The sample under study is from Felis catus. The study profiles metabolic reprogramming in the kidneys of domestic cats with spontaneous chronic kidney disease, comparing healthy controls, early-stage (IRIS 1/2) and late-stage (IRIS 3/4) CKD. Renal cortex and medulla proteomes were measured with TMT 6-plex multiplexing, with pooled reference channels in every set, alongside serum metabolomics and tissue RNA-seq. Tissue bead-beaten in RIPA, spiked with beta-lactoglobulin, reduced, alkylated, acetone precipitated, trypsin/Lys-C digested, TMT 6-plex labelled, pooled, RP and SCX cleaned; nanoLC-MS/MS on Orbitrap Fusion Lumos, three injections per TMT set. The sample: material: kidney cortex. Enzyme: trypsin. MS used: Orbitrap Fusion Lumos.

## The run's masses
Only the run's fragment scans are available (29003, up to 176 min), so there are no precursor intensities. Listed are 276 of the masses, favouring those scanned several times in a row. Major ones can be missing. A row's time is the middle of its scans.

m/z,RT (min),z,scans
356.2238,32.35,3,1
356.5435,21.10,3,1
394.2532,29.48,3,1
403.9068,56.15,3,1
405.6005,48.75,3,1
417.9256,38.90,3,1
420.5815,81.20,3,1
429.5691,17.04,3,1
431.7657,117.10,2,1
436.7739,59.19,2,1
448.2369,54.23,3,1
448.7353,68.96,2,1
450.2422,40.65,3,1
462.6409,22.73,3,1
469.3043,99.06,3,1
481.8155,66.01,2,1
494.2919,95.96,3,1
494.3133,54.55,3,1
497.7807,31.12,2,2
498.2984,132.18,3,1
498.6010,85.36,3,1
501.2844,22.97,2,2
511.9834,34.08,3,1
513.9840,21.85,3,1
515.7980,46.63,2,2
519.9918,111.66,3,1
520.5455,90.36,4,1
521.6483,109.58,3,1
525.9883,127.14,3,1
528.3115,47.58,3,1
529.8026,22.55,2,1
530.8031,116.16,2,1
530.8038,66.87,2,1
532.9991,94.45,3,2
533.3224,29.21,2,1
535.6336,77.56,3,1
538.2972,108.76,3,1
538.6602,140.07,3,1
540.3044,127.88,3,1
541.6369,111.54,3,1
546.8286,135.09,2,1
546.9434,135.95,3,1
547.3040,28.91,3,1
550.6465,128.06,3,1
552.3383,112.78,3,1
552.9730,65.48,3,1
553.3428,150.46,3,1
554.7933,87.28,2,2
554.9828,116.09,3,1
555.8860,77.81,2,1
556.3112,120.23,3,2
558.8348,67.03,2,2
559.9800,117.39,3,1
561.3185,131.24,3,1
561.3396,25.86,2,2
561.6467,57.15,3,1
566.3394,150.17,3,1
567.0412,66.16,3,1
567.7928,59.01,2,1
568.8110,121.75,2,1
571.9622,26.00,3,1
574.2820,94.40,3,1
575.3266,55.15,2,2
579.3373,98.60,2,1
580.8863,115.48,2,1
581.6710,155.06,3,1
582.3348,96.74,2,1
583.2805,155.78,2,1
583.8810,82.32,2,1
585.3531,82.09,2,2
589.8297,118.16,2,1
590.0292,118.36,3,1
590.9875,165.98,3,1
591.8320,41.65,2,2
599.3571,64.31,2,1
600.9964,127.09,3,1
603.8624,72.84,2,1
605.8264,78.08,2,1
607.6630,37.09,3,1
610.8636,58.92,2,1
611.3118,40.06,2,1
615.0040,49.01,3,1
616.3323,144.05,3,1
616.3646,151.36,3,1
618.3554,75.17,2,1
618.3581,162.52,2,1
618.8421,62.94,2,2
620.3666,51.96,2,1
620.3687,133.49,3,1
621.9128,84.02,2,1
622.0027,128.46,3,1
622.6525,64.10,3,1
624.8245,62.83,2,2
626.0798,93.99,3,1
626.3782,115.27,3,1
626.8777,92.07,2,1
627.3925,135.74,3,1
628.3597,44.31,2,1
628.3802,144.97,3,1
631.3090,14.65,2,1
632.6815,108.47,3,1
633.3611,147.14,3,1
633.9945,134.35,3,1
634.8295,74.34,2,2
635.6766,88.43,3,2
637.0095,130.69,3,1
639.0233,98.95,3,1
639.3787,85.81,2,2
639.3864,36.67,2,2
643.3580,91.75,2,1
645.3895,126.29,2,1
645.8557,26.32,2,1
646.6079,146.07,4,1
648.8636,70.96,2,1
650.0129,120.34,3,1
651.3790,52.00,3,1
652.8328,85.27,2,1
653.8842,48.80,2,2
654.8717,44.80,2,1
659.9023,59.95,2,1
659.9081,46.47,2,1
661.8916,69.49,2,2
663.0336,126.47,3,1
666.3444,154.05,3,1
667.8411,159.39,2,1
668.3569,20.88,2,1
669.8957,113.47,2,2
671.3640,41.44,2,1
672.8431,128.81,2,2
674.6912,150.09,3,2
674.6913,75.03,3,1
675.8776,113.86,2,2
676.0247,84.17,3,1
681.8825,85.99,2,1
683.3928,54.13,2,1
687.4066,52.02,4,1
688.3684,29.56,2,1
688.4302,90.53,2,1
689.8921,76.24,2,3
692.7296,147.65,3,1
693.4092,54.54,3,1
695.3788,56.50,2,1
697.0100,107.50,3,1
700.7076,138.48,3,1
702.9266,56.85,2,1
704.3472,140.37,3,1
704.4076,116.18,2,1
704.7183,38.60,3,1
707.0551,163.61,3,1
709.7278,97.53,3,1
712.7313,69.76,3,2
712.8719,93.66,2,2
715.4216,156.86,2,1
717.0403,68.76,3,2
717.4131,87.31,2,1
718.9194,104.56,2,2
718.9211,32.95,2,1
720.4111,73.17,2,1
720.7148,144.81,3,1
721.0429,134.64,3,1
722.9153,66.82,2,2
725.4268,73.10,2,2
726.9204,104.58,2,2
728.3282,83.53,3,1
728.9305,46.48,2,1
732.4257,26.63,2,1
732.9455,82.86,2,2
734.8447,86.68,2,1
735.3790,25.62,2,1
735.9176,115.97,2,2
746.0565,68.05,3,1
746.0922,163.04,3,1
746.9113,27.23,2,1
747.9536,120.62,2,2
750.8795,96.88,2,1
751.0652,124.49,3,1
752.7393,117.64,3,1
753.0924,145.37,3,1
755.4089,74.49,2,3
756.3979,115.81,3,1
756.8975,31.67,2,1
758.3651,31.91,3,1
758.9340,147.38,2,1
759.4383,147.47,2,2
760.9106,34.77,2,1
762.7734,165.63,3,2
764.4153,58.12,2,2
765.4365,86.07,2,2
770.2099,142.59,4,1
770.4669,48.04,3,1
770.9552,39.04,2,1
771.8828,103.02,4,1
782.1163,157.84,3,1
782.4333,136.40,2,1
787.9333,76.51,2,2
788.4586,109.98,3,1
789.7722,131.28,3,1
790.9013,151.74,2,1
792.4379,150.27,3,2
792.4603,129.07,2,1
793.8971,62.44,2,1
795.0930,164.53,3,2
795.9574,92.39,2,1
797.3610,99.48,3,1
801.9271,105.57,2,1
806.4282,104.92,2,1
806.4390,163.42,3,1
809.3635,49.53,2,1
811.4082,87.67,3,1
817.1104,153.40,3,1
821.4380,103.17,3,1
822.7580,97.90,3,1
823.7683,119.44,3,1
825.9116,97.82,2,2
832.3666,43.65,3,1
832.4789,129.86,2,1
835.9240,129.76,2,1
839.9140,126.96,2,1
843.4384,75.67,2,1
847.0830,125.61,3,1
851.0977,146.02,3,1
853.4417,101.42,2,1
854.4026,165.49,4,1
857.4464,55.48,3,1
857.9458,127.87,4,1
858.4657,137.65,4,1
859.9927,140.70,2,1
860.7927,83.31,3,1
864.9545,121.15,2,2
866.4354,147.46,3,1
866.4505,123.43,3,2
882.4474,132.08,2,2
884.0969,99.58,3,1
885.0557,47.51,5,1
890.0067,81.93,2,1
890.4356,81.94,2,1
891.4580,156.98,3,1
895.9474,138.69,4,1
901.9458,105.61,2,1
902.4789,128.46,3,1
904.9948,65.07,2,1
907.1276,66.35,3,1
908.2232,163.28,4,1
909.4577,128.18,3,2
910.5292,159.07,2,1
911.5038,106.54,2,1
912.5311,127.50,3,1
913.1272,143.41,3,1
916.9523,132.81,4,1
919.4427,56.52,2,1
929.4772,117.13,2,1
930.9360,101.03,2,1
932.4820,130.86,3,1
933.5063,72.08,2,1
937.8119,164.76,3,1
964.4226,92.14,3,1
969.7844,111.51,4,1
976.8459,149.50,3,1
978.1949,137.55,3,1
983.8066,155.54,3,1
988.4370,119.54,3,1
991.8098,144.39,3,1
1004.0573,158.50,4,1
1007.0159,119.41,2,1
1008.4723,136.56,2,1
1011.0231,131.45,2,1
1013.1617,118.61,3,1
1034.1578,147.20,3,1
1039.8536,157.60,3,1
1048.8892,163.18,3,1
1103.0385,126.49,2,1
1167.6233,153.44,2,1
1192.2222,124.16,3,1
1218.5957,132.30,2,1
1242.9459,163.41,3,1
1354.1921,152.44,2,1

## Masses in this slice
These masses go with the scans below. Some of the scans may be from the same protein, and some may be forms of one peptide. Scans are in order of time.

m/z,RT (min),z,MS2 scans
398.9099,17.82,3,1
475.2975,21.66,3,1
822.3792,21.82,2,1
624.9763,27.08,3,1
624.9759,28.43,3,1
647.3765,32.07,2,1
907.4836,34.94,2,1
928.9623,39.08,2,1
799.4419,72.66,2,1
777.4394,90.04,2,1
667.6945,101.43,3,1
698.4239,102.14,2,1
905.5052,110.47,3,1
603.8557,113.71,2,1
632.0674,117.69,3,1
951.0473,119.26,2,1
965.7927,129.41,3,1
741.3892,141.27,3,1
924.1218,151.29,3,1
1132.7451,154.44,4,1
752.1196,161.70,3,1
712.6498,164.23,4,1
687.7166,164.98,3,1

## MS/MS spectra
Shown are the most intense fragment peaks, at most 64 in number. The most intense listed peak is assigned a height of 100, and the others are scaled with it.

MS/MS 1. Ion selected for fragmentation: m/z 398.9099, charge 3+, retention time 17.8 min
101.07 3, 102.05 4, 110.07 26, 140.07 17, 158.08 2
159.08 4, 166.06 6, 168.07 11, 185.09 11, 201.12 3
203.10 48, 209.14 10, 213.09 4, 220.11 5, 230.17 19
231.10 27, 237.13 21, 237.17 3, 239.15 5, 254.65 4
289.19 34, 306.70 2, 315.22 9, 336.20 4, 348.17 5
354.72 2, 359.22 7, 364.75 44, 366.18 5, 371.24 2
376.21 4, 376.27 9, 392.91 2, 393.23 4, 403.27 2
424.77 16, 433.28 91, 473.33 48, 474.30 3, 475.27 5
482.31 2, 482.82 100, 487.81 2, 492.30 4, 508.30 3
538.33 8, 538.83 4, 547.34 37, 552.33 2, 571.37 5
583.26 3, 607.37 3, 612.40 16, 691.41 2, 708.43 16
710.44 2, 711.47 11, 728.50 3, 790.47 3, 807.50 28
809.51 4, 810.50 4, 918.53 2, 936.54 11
Rank 1: TEVHVRPK[+229.1629] (firm)
Fragment ions: immonium E (102.05); immonium H (110.07); a_2+ (203.10); int VH-CO (209.14); b_2-H2O+ (213.09); tag ion (230.17); b_2+ (231.10); int VH (237.13); y_2++ (237.17); y_5+++ (289.19); y_3-NH3++ (306.70); y_3++ (315.22); int VHV (336.20); int EVH-H2O (348.17); y_4++ (364.75); int EVH (366.18); y_1+ (376.27); precursor-H2O+++ (392.91); precursor-NH3+++ (393.23); y_5-NH3++ (424.77); y_5++ (433.28); y_2+ (473.33); y_6-NH3++ (474.30); y_6++ (482.82); int VHVR (492.30); y_7-H2O++ (538.33); y_7-NH3++ (538.83); y_7++ (547.34); y_3-NH3+ (612.40); y_4-NH3+ (711.47); y_4+ (728.50)

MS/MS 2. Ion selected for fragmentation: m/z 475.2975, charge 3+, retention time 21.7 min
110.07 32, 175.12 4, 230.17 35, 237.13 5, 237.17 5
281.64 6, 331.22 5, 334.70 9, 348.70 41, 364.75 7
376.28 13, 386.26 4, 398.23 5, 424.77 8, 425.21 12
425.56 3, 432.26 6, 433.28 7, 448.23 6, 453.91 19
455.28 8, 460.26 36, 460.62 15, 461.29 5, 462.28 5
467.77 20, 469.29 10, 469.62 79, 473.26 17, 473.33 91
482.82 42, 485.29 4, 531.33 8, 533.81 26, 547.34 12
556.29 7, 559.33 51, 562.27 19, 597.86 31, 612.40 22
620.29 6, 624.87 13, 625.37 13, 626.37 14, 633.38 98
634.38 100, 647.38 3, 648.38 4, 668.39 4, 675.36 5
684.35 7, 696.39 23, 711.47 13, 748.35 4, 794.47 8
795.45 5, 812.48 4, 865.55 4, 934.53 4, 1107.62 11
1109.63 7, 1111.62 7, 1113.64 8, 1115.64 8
Compared with scan 1, the neutral mass is about 229.16 Da heavier. Shared peaks include that scan's y_1+, y_2+, y_2++, y_4++, y_5++, y_6++ and y_7++. Shifted by that mass: scan 1's b_2+ to 460.26.
Rank 1: [+229.1629]-TEVHVRPK[+229.1629] (firm)
Fragment ions: immonium H (110.07); tag ion (230.17); int VH (237.13); y_2++ (237.17); b_1+ (331.22); b_4++ (348.70); y_4++ (364.75); y_1+ (376.28); b_5++ (398.23); y_5-NH3++ (424.77); a_2+ (432.26); y_5++ (433.28); b_2+ (460.26); b_6-NH3++ (467.77); precursor-H2O+++ (469.29); precursor-NH3+++ (469.62); y_2+ (473.33); y_6++ (482.82); a_3+ (531.33); y_7++ (547.34); b_3+ (559.33); y_3-NH3+ (612.40); a_4+ (668.39); b_4+ (696.39); y_4-NH3+ (711.47); b_5+ (795.45); y_5+ (865.55); b_6-NH3+ (934.53)

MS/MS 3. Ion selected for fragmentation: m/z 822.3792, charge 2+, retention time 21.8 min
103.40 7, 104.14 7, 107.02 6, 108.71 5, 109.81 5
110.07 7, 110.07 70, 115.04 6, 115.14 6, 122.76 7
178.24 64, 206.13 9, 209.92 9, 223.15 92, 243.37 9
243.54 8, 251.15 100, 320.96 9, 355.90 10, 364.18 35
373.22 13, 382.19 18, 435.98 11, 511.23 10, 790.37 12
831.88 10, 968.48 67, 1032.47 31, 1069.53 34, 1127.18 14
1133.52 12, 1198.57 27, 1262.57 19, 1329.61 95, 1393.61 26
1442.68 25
Rank 1: HLMETPANEM[+15.9949]TPTR (good)
Fragment ions: immonium H (110.07); a_2+ (223.15); b_2+ (251.15); b_3-H2O+ (364.18); y_3+ (373.22); b_3+ (382.19); b_4+ (511.23); y_9-CH4SO+ (968.48); y_9+ (1032.47); y_10-CH4SO+ (1069.53); y_10+ (1133.52); y_11-CH4SO+ (1198.57); y_11+ (1262.57); y_12-CH4SO+ (1329.61); y_12+ (1393.61); y_13-CH4SO+ (1442.68)

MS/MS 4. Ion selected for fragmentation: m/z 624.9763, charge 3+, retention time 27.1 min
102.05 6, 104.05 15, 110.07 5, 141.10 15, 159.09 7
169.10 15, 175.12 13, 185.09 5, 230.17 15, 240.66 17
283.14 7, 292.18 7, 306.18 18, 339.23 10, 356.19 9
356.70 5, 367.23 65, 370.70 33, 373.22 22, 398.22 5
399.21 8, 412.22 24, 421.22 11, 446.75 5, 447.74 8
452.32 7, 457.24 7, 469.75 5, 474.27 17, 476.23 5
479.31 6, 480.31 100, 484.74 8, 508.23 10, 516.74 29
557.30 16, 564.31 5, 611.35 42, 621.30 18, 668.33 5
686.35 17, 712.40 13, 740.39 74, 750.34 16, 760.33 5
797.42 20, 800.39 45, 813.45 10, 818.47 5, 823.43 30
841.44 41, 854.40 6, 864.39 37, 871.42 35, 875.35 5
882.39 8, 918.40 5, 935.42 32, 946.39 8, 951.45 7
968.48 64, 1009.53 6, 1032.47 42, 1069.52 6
Against scan 3, the neutral mass is about 229.16 Da heavier. The peaks in common include scan 3's y_3+ and y_9+. Shifted by that mass: scan 3's b_2+ to 480.31, b_3+ to 611.35, b_4+ to 740.39.
Rank 1: [+229.1629]-HLMETPANEM[+15.9949]TPTR (firm)
Fragment ions: immonium E (102.05); immonium M (104.05); immonium H (110.07); int PA-CO (141.10); int PA (169.10); y_1+ (175.12); tag ion (230.17); b_2++ (240.66); int PAN (283.14); b_3++ (306.18); a_1+ (339.23); y_3-NH3+ (356.19); b_1+ (367.23); b_4++ (370.70); y_3+ (373.22); b_5-H2O++ (412.22); b_5++ (421.22); a_2+ (452.32); y_4-NH3+ (457.24); b_6++ (469.75); y_4+ (474.27); b_2+ (480.31); y_9-CH4SO++ (484.74); y_9-NH3++ (508.23); y_9++ (516.74); y_5-CH4SO+ (557.30); b_3+ (611.35); y_5+ (621.30); y_6-CH4SO+ (686.35); a_4+ (712.40); b_4+ (740.39); y_6+ (750.34); y_7-CH4SO+ (800.39); a_5+ (813.45); b_5-H2O+ (823.43); b_5+ (841.44); y_7+ (864.39); y_8-CH4SO+ (871.42); y_8-NH3+ (918.40); y_8+ (935.42); y_9-CH4SO+ (968.48); b_7+ (1009.53); y_9+ (1032.47); y_10-CH4SO+ (1069.52)

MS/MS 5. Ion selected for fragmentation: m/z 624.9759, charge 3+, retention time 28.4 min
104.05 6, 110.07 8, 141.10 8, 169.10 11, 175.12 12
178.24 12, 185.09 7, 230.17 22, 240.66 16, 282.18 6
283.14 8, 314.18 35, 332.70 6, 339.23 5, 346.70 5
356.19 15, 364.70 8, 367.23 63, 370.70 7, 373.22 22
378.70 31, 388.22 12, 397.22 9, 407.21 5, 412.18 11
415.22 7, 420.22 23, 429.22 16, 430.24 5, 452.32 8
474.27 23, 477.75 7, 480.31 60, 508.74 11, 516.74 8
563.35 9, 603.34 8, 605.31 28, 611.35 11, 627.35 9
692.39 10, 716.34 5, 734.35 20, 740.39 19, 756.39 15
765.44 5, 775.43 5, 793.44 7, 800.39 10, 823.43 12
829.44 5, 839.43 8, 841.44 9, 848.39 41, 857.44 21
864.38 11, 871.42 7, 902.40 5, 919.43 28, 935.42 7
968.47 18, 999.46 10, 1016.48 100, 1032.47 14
Same precursor as scan 4. A modification may sit on another residue here, which would move the fragments between the two sites. Recurring here: scan 4's b_1+, b_2+, b_2++, y_1+, y_3+ and y_4+.
Rank 1: [+229.1629]-HLM[+15.9949]ETPANEMTPTR (firm)
Fragment ions: immonium M (104.05); immonium H (110.07); int PA-CO (141.10); int PA (169.10); y_1+ (175.12); tag ion (230.17); b_2++ (240.66); int PAN (283.14); b_3++ (314.18); a_1+ (339.23); y_3-NH3+ (356.19); b_1+ (367.23); y_3+ (373.22); b_4++ (378.70); int PANE (412.18); b_5-H2O++ (420.22); b_5++ (429.22); a_2+ (452.32); y_4+ (474.27); b_6++ (477.75); b_2+ (480.31); y_9++ (508.74); b_3-CH4SO+ (563.35); y_5+ (605.31); b_3+ (627.35); b_4-CH4SO+ (692.39); y_6-H2O+ (716.34); y_6+ (734.35); b_4+ (756.39); b_5-CH4SO+ (793.44); a_5+ (829.44); b_5-H2O+ (839.43); y_7+ (848.39); b_5+ (857.44); y_8-NH3+ (902.40); y_8+ (919.43); y_9-NH3+ (999.46); y_9+ (1016.48)

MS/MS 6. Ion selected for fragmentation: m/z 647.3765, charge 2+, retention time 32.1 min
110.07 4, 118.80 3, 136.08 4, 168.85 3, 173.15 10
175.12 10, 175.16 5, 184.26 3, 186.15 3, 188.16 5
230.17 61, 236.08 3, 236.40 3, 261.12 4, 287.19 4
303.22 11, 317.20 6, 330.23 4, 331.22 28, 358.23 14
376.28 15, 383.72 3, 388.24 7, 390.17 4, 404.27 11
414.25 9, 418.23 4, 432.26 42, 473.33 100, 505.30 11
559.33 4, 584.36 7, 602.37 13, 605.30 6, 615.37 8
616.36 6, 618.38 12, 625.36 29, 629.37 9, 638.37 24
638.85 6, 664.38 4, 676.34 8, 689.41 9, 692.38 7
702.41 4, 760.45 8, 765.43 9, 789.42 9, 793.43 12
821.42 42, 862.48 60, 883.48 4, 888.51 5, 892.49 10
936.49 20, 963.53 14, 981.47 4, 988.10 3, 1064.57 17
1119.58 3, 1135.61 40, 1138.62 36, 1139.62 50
Rank 1: [+229.1629]-TTPYEPK[+229.1629] (firm)
Fragment ions: immonium Y (136.08); tag ion (230.17); int PY (261.12); a_1+ (303.22); b_1+ (331.22); y_1+ (376.28); int PYE (390.17); a_2+ (404.27); b_2-H2O+ (414.25); b_2+ (432.26); y_2+ (473.33); y_3-H2O+ (584.36); y_3+ (602.37); precursor-H2O++ (638.37); a_4+ (664.38); b_4+ (692.38); y_4+ (765.43); a_5+ (793.43); b_5+ (821.42); y_5+ (862.48); y_6+ (963.53)

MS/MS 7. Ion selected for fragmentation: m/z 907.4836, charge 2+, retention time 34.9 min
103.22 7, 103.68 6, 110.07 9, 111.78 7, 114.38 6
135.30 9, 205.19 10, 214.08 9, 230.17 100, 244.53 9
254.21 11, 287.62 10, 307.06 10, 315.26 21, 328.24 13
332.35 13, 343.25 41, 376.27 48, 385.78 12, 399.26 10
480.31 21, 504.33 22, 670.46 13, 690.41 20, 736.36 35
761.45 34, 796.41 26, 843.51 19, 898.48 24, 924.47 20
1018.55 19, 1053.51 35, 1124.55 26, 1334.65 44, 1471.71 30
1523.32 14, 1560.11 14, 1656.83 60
Rank 1: [+229.1629]-LHGSGDQEAWQK[+229.1629] (firm)
Fragment ions: immonium H (110.07); tag ion (230.17); a_1+ (315.26); b_1+ (343.25); y_1+ (376.27); b_2+ (480.31); y_2+ (504.33); y_3+ (690.41); y_11++ (736.36); y_4+ (761.45); b_6+ (796.41); precursor-H2O++ (898.48); b_7+ (924.47); y_6+ (1018.55); b_8+ (1053.51); b_9+ (1124.55); y_10+ (1334.65); y_11+ (1471.71)

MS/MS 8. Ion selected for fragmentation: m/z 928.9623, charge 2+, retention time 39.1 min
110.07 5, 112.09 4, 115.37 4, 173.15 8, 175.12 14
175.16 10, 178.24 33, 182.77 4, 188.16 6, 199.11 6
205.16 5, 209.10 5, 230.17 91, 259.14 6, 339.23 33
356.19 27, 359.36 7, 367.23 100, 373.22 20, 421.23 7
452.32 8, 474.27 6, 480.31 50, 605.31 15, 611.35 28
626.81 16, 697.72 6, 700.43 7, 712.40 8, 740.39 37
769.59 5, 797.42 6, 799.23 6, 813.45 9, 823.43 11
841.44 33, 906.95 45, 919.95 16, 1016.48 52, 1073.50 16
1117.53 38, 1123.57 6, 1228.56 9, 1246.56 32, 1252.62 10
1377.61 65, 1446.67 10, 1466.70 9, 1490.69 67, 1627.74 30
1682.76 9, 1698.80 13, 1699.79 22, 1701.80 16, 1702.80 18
Relative to scan 5, this peptide measures about 16.00 Da lighter. Recurring here: scan 5's b_1+, b_2+, y_1+, y_3+, y_4+, y_5+ and y_9+. Moved by the same mass: scan 5's b_3+ to 611.35, b_4+ to 740.39, b_5+ to 841.44.
Rank 1: [+229.1629]-HLMETPANEMTPTR (firm)
Fragment ions: immonium H (110.07); immonium R-NH3 (112.09); y_1+ (175.12); int TP (199.11); tag ion (230.17); y_2-NH3+ (259.14); a_1+ (339.23); y_3-NH3+ (356.19); b_1+ (367.23); y_3+ (373.22); a_2+ (452.32); y_4+ (474.27); b_2+ (480.31); y_5+ (605.31); b_3+ (611.35); b_9++ (626.81); a_4+ (712.40); b_4+ (740.39); a_5+ (813.45); b_5-H2O+ (823.43); b_5+ (841.44); precursor-H2O++ (919.95); y_9+ (1016.48); y_10+ (1117.53); b_8+ (1123.57); y_11-H2O+ (1228.56); y_11+ (1246.56); b_9+ (1252.62); y_12+ (1377.61); b_11-H2O+ (1466.70); y_13+ (1490.69)

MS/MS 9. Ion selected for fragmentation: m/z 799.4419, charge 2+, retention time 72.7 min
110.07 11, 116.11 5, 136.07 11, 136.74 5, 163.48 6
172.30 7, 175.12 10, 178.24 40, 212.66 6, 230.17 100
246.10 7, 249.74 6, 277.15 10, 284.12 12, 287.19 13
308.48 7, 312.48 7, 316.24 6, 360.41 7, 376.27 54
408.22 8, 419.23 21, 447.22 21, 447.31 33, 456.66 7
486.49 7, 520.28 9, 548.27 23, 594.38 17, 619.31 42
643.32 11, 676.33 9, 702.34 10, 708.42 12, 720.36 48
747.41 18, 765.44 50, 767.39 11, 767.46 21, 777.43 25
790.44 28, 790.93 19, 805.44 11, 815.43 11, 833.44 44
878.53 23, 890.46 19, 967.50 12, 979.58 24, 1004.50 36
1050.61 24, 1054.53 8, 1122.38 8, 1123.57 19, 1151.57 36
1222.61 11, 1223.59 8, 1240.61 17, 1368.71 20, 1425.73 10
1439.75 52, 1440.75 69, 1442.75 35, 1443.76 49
Rank 1: [+229.1629]-GC[+57.0215]TATLGNFAK[+229.1629] (firm)
Fragment ions: tag ion (230.17); b_1+ (287.19); y_1+ (376.27); a_2+ (419.23); b_2+ (447.22); y_2+ (447.31); a_3+ (520.28); b_3+ (548.27); y_3+ (594.38); b_4+ (619.31); b_5-H2O+ (702.34); y_4+ (708.42); b_5+ (720.36); y_5+ (765.44); precursor-H2O++ (790.44); precursor-NH3++ (790.93); a_6+ (805.44); b_6-H2O+ (815.43); b_6+ (833.44); y_6+ (878.53); b_7+ (890.46); y_7+ (979.58); b_8+ (1004.50); y_8+ (1050.61); a_9+ (1123.57); b_9+ (1151.57); b_10+ (1222.61)

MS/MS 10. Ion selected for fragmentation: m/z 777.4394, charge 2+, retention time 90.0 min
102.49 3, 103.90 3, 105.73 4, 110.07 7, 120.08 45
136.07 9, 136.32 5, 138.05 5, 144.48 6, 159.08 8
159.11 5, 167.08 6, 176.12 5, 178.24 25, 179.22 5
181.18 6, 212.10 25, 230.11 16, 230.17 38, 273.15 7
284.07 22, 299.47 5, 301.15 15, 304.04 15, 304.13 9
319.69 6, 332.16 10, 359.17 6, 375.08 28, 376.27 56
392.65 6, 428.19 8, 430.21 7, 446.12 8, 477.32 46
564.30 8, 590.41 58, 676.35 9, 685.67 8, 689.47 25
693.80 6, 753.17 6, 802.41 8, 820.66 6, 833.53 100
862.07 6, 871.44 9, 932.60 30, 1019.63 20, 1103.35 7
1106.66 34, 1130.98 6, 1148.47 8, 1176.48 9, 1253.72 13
Rank 1: ASAAFSSVGSVITK[+229.1629] (firm)
Fragment ions: immonium F (120.08); b_2+ (159.08); b_3-H2O+ (212.10); b_3+ (230.11); tag ion (230.17); a_4+ (273.15); b_4+ (301.15); y_1+ (376.27); b_5-H2O+ (430.21); y_2+ (477.32); y_3+ (590.41); y_4+ (689.47); y_6+ (833.53); y_7+ (932.60); y_8+ (1019.63); y_9+ (1106.66); y_10+ (1253.72)

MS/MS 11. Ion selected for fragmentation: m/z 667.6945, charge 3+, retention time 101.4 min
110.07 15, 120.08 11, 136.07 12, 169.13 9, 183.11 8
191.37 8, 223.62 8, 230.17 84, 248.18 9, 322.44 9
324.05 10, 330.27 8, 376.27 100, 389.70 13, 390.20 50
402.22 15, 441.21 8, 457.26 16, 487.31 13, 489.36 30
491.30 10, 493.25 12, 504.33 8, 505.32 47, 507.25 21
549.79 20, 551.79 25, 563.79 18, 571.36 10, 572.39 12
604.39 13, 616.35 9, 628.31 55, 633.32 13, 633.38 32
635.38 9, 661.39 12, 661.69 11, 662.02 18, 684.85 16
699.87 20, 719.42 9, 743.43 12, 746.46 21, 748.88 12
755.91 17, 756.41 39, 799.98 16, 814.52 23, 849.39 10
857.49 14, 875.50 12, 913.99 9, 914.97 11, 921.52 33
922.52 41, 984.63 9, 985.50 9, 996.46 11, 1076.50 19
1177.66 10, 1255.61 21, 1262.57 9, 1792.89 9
Rank 1: [+229.1629]-DRYDSFIELQEK[+229.1629] (firm)
Fragment ions: immonium F (120.08); immonium Y (136.07); tag ion (230.17); y_1+ (376.27); b_4++ (390.20); y_2-H2O+ (487.31); y_2+ (505.32); b_6++ (507.25); b_7++ (563.79); y_3-NH3+ (616.35); b_8++ (628.31); y_3+ (633.38); precursor-H2O+++ (661.69); precursor-NH3+++ (662.02); b_9++ (684.85); y_4+ (746.46); b_10++ (748.88); b_5-NH3+ (849.39); y_5-H2O+ (857.49); y_5+ (875.50); b_6-NH3+ (996.46); b_8+ (1255.61)

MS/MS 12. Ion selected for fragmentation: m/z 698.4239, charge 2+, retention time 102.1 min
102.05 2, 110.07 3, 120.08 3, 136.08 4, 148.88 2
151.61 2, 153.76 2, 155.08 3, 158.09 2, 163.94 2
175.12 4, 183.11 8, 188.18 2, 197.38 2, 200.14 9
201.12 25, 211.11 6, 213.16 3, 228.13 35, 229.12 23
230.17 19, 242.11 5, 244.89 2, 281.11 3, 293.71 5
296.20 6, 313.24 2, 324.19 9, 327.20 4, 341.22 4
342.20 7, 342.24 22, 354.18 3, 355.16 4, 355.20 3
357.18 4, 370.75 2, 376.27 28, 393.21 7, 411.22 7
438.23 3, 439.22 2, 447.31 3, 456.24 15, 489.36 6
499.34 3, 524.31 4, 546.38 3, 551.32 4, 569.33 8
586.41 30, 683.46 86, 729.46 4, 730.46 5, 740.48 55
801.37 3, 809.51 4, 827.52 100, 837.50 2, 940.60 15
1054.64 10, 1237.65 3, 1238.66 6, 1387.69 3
Rank 1: EVLNISGPPLK[+229.1629] (firm)
Fragment ions: a_1+ (102.05); int GP (155.08); int LN-CO (200.14); a_2+ (201.12); b_2-H2O+ (211.11); int VL (213.16); int LN (228.13); b_2+ (229.12); tag ion (230.17); int SGP (242.11); b_3-H2O+ (324.19); int VLN (327.20); int LNI (341.22); b_3+ (342.20); int ISGP (355.20); y_5++ (370.75); y_1+ (376.27); b_4-H2O+ (438.23); b_4-NH3+ (439.22); b_4+ (456.24); y_2+ (489.36); b_5-H2O+ (551.32); b_5+ (569.33); y_3+ (586.41); y_4+ (683.46); y_5+ (740.48); y_6-H2O+ (809.51); y_6+ (827.52); y_7+ (940.60); y_8+ (1054.64)

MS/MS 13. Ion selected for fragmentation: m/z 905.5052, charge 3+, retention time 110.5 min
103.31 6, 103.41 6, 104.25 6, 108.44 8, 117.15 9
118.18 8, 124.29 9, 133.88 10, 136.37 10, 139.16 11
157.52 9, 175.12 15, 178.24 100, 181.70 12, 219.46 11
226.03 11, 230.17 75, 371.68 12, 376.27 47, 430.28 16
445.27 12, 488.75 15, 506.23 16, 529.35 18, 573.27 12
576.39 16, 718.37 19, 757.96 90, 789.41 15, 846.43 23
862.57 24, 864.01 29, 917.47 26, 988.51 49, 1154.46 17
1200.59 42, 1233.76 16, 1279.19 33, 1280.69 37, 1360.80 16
Rank 1: [+229.1629]-LC[+57.0215]ASGAGAAPDPAIEEIK[+229.1629]EK[+229.1629] (good)
Fragment ions: tag ion (230.17); y_1+ (376.27); b_5+ (718.37); y_9++ (757.96); b_6+ (789.41); b_7+ (846.43); y_3+ (862.57); y_11++ (864.01); b_8+ (917.47); b_9+ (988.51); b_11+ (1200.59)

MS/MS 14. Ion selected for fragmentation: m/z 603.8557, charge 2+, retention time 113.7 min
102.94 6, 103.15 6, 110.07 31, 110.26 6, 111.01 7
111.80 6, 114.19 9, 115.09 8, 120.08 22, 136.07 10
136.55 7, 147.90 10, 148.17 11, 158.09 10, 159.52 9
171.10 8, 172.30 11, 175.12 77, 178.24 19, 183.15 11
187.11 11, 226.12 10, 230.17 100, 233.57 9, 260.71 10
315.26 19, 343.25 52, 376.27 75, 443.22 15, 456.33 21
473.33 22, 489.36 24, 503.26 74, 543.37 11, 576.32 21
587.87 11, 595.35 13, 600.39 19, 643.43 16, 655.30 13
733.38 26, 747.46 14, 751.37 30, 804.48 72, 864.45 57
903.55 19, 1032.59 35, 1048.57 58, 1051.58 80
Rank 1: [+229.1629]-LLSGFGVER (firm)
Fragment ions: immonium F (120.08); y_1-NH3+ (158.09); y_1+ (175.12); tag ion (230.17); a_1+ (315.26); b_1+ (343.25); y_4-NH3+ (443.22); b_2+ (456.33); b_3+ (543.37); b_4+ (600.39); b_5+ (747.46); y_7+ (751.37); b_6+ (804.48); y_8+ (864.45); b_7+ (903.55); b_8+ (1032.59)

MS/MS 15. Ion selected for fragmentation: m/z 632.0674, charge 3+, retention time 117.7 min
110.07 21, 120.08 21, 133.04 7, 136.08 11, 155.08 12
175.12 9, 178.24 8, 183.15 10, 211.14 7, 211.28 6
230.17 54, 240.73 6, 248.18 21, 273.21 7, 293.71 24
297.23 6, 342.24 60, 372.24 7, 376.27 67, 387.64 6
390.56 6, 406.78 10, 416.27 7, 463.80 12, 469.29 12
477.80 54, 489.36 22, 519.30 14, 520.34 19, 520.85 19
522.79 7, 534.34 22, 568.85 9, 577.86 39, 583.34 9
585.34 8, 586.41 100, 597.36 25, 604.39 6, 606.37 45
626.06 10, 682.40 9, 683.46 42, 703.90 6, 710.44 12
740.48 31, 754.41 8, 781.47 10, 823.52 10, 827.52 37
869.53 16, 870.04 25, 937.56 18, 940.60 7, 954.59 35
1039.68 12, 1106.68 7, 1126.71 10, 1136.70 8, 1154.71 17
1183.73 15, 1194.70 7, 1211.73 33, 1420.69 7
Against scan 12, this peptide measures about 498.35 Da heavier. Recurring here: scan 12's y_1+, y_2+, y_3+, y_4+, y_5+, y_6+ and y_7+. Shifted by that mass: that scan's b_4+ to 954.59 (b_6+ here).
Rank 1: [+229.1629]-LREVLNISGPPLK[+229.1629] (firm)
Fragment ions: int GP (155.08); int PL-CO (183.15); int PL (211.14); tag ion (230.17); y_3++ (293.71); y_4++ (342.24); y_1+ (376.27); b_6-NH3++ (469.29); b_6++ (477.80); y_2+ (489.36); b_7++ (534.34); b_8-H2O++ (568.85); b_8++ (577.86); y_3+ (586.41); b_9-H2O++ (597.36); b_9++ (606.37); precursor-H2O+++ (626.06); y_4+ (683.46); b_4-NH3+ (710.44); y_5+ (740.48); b_5-NH3+ (823.52); y_6+ (827.52); b_6-NH3+ (937.56); y_7+ (940.60); b_6+ (954.59); a_8+ (1126.71); b_8-H2O+ (1136.70); b_8+ (1154.71); a_9+ (1183.73); b_9-NH3+ (1194.70); b_9+ (1211.73)

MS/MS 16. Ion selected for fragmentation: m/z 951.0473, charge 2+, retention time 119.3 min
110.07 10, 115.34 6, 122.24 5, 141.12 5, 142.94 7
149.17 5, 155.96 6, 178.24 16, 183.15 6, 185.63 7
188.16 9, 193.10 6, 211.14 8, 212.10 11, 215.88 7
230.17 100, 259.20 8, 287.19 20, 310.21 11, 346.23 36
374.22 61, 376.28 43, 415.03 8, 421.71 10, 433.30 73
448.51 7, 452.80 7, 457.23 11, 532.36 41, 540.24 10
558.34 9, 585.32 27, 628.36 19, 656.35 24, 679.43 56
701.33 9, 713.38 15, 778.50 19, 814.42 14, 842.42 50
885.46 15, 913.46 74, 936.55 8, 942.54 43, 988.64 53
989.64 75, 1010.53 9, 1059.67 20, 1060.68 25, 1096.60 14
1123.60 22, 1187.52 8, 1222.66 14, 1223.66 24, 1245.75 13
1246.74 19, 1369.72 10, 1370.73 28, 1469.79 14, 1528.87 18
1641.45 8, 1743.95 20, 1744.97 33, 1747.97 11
Rank 1: [+229.1629]-GSPNAGEAPLVFVGK[+229.1629] (firm)
Fragment ions: int PL-CO (183.15); int PL (211.14); int PN (212.10); tag ion (230.17); a_1+ (259.20); b_1+ (287.19); int PLV (310.21); a_2+ (346.23); b_2+ (374.22); y_1+ (376.28); y_2+ (433.30); y_3+ (532.36); int PNAGEA (540.24); b_4+ (585.32); a_5+ (628.36); b_5+ (656.35); y_4+ (679.43); b_6+ (713.38); y_5+ (778.50); a_7+ (814.42); b_7+ (842.42); a_8+ (885.46); b_8+ (913.46); y_7+ (988.64); y_8+ (1059.67); y_8+ M+1 (1060.68); b_10+ (1123.60); b_11+ (1222.66); y_10+ (1245.75); b_12+ (1369.72)

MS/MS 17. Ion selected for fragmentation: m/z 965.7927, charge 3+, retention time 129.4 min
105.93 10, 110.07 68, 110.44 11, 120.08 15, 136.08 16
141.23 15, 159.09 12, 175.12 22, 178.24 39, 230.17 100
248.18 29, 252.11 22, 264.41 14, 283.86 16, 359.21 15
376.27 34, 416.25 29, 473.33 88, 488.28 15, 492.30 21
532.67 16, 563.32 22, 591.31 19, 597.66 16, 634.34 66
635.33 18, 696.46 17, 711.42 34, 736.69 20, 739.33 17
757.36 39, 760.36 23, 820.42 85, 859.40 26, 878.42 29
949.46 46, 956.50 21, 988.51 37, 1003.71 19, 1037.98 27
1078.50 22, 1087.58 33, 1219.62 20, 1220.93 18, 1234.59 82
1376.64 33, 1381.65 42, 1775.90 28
Rank 1: unidentified

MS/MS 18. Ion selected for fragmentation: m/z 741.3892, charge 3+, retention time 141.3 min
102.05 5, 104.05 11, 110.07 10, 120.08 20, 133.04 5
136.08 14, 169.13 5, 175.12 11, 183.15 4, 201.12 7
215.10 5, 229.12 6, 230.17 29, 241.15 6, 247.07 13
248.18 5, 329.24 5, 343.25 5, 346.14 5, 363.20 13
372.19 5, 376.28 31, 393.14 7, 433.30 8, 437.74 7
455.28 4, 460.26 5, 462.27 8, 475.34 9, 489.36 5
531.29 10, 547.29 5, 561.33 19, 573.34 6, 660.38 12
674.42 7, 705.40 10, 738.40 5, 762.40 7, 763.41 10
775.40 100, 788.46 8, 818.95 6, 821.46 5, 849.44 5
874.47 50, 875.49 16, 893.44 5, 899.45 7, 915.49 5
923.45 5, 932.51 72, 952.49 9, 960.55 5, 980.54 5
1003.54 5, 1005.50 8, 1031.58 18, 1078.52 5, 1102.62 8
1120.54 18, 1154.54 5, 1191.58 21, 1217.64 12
Rank 1: [+229.1629]-TESIDVMDAVGSNIVVSTR (firm)
Fragment ions: immonium E (102.05); immonium M (104.05); y_1+ (175.12); int SI (201.12); int DV (215.10); int ID (229.12); tag ion (230.17); int MD (247.07); int DVM (346.14); y_3+ (363.20); int GSNI (372.19); b_2+ (460.26); y_4+ (462.27); b_3+ (547.29); y_5+ (561.33); b_4+ (660.38); y_6+ (674.42); b_5+ (775.40); y_7+ (788.46); b_6+ (874.47); y_8+ (875.49); y_9-NH3+ (915.49); y_9+ (932.51); b_7+ (1005.50); y_10+ (1031.58); y_11+ (1102.62); b_8+ (1120.54); b_9+ (1191.58); y_12+ (1217.64)
Probably co-isolated: [+229.1629]-VFFDVDIGGER, 2+, precursor 741.89. Ions: y_5+ (531.29); b_4+ (738.40); b_6+ (952.49); y_10+ (1154.54)

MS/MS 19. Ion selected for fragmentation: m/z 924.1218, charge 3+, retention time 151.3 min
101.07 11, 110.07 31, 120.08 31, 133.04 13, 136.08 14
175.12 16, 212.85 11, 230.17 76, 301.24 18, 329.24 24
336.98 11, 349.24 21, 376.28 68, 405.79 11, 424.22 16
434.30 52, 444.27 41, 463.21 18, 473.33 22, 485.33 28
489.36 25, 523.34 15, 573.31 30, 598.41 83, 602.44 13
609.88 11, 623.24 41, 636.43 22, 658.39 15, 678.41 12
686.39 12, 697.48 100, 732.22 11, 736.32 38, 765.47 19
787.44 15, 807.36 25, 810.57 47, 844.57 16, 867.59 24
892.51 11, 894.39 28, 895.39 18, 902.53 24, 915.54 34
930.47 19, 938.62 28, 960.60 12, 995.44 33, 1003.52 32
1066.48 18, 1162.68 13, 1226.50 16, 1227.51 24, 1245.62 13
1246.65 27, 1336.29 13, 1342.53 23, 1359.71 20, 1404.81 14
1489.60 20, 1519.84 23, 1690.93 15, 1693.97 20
Rank 1: [+229.1629]-GVVIVLGAGDTAFDC[+57.0215]ATSALC[+57.0215]C[+57.0215]GAR (firm)
Fragment ions: immonium F (120.08); immonium C(cam) (133.04); y_1+ (175.12); tag ion (230.17); y_4+ (463.21); b_3+ (485.33); b_4+ (598.41); y_5+ (623.24); b_5+ (697.48); y_6+ (736.32); y_7+ (807.36); b_6+ (810.57); b_7+ (867.59); y_8+ (894.39); b_8+ (938.62); y_9+ (995.44); y_10+ (1066.48); y_11+ (1226.50); y_11+ M+1 (1227.51)

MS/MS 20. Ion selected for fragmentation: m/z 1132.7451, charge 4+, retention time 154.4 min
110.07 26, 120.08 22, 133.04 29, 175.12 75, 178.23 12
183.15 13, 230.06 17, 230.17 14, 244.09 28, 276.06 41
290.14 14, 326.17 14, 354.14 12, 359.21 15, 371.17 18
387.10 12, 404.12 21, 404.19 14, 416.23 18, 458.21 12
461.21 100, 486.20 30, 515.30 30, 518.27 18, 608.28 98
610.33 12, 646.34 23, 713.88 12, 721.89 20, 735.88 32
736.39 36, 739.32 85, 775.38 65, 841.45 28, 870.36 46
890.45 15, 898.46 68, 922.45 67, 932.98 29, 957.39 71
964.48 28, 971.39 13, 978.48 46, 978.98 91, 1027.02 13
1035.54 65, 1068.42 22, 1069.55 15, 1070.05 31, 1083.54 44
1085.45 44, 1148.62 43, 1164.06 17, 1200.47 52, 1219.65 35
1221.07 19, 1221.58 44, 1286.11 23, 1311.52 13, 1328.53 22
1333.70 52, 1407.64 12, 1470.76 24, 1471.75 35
Rank 1: [+229.1629]-EGVMEFLLANHPLDC[+57.0215]PIC[+57.0215]DQGGEC[+57.0215]DLQDQSMMFGNDR (firm)
Fragment ions: immonium H (110.07); immonium F (120.08); immonium C(cam) (133.04); y_1+ (175.12); tag ion (230.17); int DQ (244.09); int DC[+57.0215] (276.06); y_2+ (290.14); int PLD (326.17); b_1+ (359.21); int C[+57.0215]PI (371.17); int C[+57.0215]DQ (404.12); y_3+ (404.19); b_2+ (416.23); y_4+ (461.21); int PLDC[+57.0215] (486.20); b_3+ (515.30); y_5+ (608.28); b_4+ (646.34); b_11++ (735.88); b_11++ M+1 (736.39); y_6+ (739.32); b_5+ (775.38); y_7+ (870.36); b_14++ (898.46); b_6+ (922.45); y_8+ (957.39); b_15++ (978.48); b_15++ M+1 (978.98); b_7+ (1035.54); y_9-NH3+ (1068.42); b_17++ (1083.54); y_9+ (1085.45); b_8+ (1148.62); y_10+ (1200.47); b_9+ (1219.65); b_19++ (1221.07); b_19++ M+1 (1221.58); y_11-NH3+ (1311.52); y_11+ (1328.53); b_10+ (1333.70); b_11+ (1470.76); b_11+ M+1 (1471.75)

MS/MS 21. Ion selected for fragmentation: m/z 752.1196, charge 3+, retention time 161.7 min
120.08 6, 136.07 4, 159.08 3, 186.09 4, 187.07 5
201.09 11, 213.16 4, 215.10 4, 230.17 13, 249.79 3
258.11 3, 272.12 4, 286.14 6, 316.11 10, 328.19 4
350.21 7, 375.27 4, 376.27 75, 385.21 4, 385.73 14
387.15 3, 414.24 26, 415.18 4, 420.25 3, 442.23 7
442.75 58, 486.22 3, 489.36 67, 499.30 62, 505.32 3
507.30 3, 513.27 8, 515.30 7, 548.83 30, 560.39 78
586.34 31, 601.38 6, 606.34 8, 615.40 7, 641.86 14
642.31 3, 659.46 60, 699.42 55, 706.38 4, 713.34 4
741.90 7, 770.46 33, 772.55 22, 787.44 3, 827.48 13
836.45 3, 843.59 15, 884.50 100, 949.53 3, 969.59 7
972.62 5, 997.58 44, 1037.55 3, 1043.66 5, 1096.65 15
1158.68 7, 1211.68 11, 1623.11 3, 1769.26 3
Rank 1: [+229.1629]-DVAAIAGGLVDAEALVALK[+229.1629] (firm)
Fragment ions: int DA-CO (159.08); int AGG (186.09); int DA (187.07); int AE (201.09); int LV (213.16); int VD (215.10); tag ion (230.17); int AEA (272.12); int VDA (286.14); int DAE (316.11); int LVD (328.19); y_1+ (376.27); int GLVD (385.21); int DAEA (387.15); int VDAE (415.18); y_2+ (489.36); b_3+ (515.30); y_3+ (560.39); b_4+ (586.34); y_4+ (659.46); b_5+ (699.42); b_6+ (770.46); y_5+ (772.55); b_7+ (827.48); y_6+ (843.59); b_8+ (884.50); a_9+ (969.59); y_7+ (972.62); b_9+ (997.58); y_8+ (1043.66); b_10+ (1096.65); y_9+ (1158.68); b_11+ (1211.68)

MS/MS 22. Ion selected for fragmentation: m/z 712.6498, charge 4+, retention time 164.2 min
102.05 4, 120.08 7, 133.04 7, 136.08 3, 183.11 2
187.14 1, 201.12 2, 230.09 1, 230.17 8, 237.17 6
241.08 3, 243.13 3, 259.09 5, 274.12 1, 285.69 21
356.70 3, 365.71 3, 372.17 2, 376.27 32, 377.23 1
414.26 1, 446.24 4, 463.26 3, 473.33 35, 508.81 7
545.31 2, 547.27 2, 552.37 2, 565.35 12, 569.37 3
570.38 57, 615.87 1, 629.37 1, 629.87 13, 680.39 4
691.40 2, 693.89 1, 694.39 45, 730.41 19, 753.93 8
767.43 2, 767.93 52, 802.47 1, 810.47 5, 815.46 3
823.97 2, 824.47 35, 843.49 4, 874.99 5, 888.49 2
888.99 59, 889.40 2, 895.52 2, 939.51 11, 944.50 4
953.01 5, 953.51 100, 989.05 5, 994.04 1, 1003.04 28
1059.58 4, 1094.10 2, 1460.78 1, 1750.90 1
Rank 1: [+229.1629]-TDVNK[+229.1629]IEEFLEEVLC[+57.0215]PPK[+229.1629] (firm)
Fragment ions: immonium E (102.05); immonium F (120.08); immonium C(cam) (133.04); tag ion (230.17); y_2++ (237.17); int EE-H2O (241.08); int IE (243.13); int EE (259.09); int LC[+57.0215] (274.12); y_3++ (285.69); y_4++ (365.71); int IEE (372.17); y_1+ (376.27); b_2+ (446.24); y_2+ (473.33); b_5++ (508.81); b_3+ (545.31); y_3-H2O+ (552.37); b_6++ (565.35); y_3+ (570.38); b_7++ (629.87); b_8++ (694.39); y_4+ (730.41); b_9++ (767.93); b_10-H2O++ (815.46); b_10++ (824.47); y_5+ (843.49); b_11++ (888.99); b_12-H2O++ (944.50); b_12++ (953.51); b_13-H2O++ (994.04); b_13++ (1003.04); b_14++ (1059.58)

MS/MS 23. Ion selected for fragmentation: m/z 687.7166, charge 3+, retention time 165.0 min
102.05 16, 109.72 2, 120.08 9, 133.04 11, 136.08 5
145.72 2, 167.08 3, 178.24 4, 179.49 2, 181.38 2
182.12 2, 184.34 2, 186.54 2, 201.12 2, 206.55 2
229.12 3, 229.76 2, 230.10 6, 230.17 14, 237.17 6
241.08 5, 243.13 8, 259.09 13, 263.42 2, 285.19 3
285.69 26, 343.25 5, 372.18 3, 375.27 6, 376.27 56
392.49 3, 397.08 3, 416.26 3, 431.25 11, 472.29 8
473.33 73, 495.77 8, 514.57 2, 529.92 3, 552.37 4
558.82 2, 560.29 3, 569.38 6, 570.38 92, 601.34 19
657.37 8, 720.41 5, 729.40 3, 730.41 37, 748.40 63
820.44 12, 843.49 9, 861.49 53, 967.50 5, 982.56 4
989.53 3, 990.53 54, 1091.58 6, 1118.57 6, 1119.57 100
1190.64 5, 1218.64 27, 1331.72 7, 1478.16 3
Relative to scan 22, the neutral mass is about 786.44 Da lighter. Recurring here: scan 22's y_1+, y_2+, y_2++, y_3+, y_3++, y_4+ and y_5+.
Rank 1: [+229.1629]-IEEFLEEVLC[+57.0215]PPK[+229.1629] (firm)
Fragment ions: immonium E (102.05); immonium F (120.08); immonium C(cam) (133.04); int EV-CO (201.12); int EV (229.12); tag ion (230.17); y_2++ (237.17); int EE-H2O (241.08); int LE (243.13); int EE (259.09); y_3++ (285.69); b_1+ (343.25); int LEE (372.18); y_1+ (376.27); b_2+ (472.29); y_2+ (473.33); y_3-H2O+ (552.37); y_3+ (570.38); b_3+ (601.34); y_9++ (657.37); a_4+ (720.41); y_4+ (730.41); b_4+ (748.40); y_5+ (843.49); b_5+ (861.49); b_6+ (990.53); a_7+ (1091.58); b_7+ (1119.57); a_8+ (1190.64); b_8+ (1218.64); b_9+ (1331.72)

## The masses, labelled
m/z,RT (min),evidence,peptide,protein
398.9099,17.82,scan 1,TEVHVRPK[+229.1629],LAP3
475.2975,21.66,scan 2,[+229.1629]-TEVHVRPK[+229.1629],LAP3
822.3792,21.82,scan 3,HLMETPANEM[+15.9949]TPTR,LAP3
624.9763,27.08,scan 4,[+229.1629]-HLMETPANEM[+15.9949]TPTR,LAP3
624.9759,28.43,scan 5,[+229.1629]-HLM[+15.9949]ETPANEMTPTR,LAP3
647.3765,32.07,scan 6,[+229.1629]-TTPYEPK[+229.1629],DPYD
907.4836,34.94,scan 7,[+229.1629]-LHGSGDQEAWQK[+229.1629],LAP3
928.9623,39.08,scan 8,[+229.1629]-HLMETPANEMTPTR,LAP3
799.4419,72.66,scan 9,[+229.1629]-GC[+57.0215]TATLGNFAK[+229.1629],RPS2
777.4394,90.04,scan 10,ASAAFSSVGSVITK[+229.1629],TPD52
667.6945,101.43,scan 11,[+229.1629]-DRYDSFIELQEK[+229.1629],FARSB
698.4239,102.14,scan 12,EVLNISGPPLK[+229.1629],LAP3
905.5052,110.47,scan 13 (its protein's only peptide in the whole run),[+229.1629]-LC[+57.0215]ASGAGAAPDPAIEEIK[+229.1629]EK[+229.1629],NUBP1 (rests on one peptide)
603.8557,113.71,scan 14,[+229.1629]-LLSGFGVER,TNS1
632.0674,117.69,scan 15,[+229.1629]-LREVLNISGPPLK[+229.1629],LAP3
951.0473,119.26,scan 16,[+229.1629]-GSPNAGEAPLVFVGK[+229.1629],LAP3
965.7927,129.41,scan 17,unknown,-
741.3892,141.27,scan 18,[+229.1629]-TESIDVMDAVGSNIVVSTR,NDUFS1
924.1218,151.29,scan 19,[+229.1629]-GVVIVLGAGDTAFDC[+57.0215]ATSALC[+57.0215]C[+57.0215]GAR,DPYD
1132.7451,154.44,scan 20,[+229.1629]-EGVMEFLLANHPLDC[+57.0215]PIC[+57.0215]DQGGEC[+57.0215]DLQDQSMMFGNDR,NDUFS1
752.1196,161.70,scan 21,[+229.1629]-DVAAIAGGLVDAEALVALK[+229.1629],NDUFS1
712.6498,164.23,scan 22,[+229.1629]-TDVNK[+229.1629]IEEFLEEVLC[+57.0215]PPK[+229.1629],CLIC4
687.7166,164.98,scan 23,[+229.1629]-IEEFLEEVLC[+57.0215]PPK[+229.1629],CLIC4

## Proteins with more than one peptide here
- Scans 1, 2, 3, 4, 5, 7, 8, 12, 15 and 16: 6 peptides of Cytosol aminopeptidase (LAP3, A0ABI7ZFA4). These scans cover residues 67-79, 177-188, 201-214, 230-237 and 268-282 of its 519 residues.
- Scans 6 and 19: 2 peptides of Dihydropyrimidine dehydrogenase [NADP(+)] (DPYD, A0ABI7YEE6). These scans cover residues 333-357 and 1008-1014 of its 1045 residues.
- Scans 18, 20 and 21: 3 peptides of NADH-ubiquinone oxidoreductase 75 kDa subunit, mitochondrial (NDUFS1, A0ABI7ZB33). These scans cover residues 78-114, 212-230 and 301-319 of its 691 residues.
- Scans 22 and 23: 2 peptides of Chloride intracellular channel protein (CLIC4, A0ABI8AD37). These scans cover residues 86-103 of its 253 residues.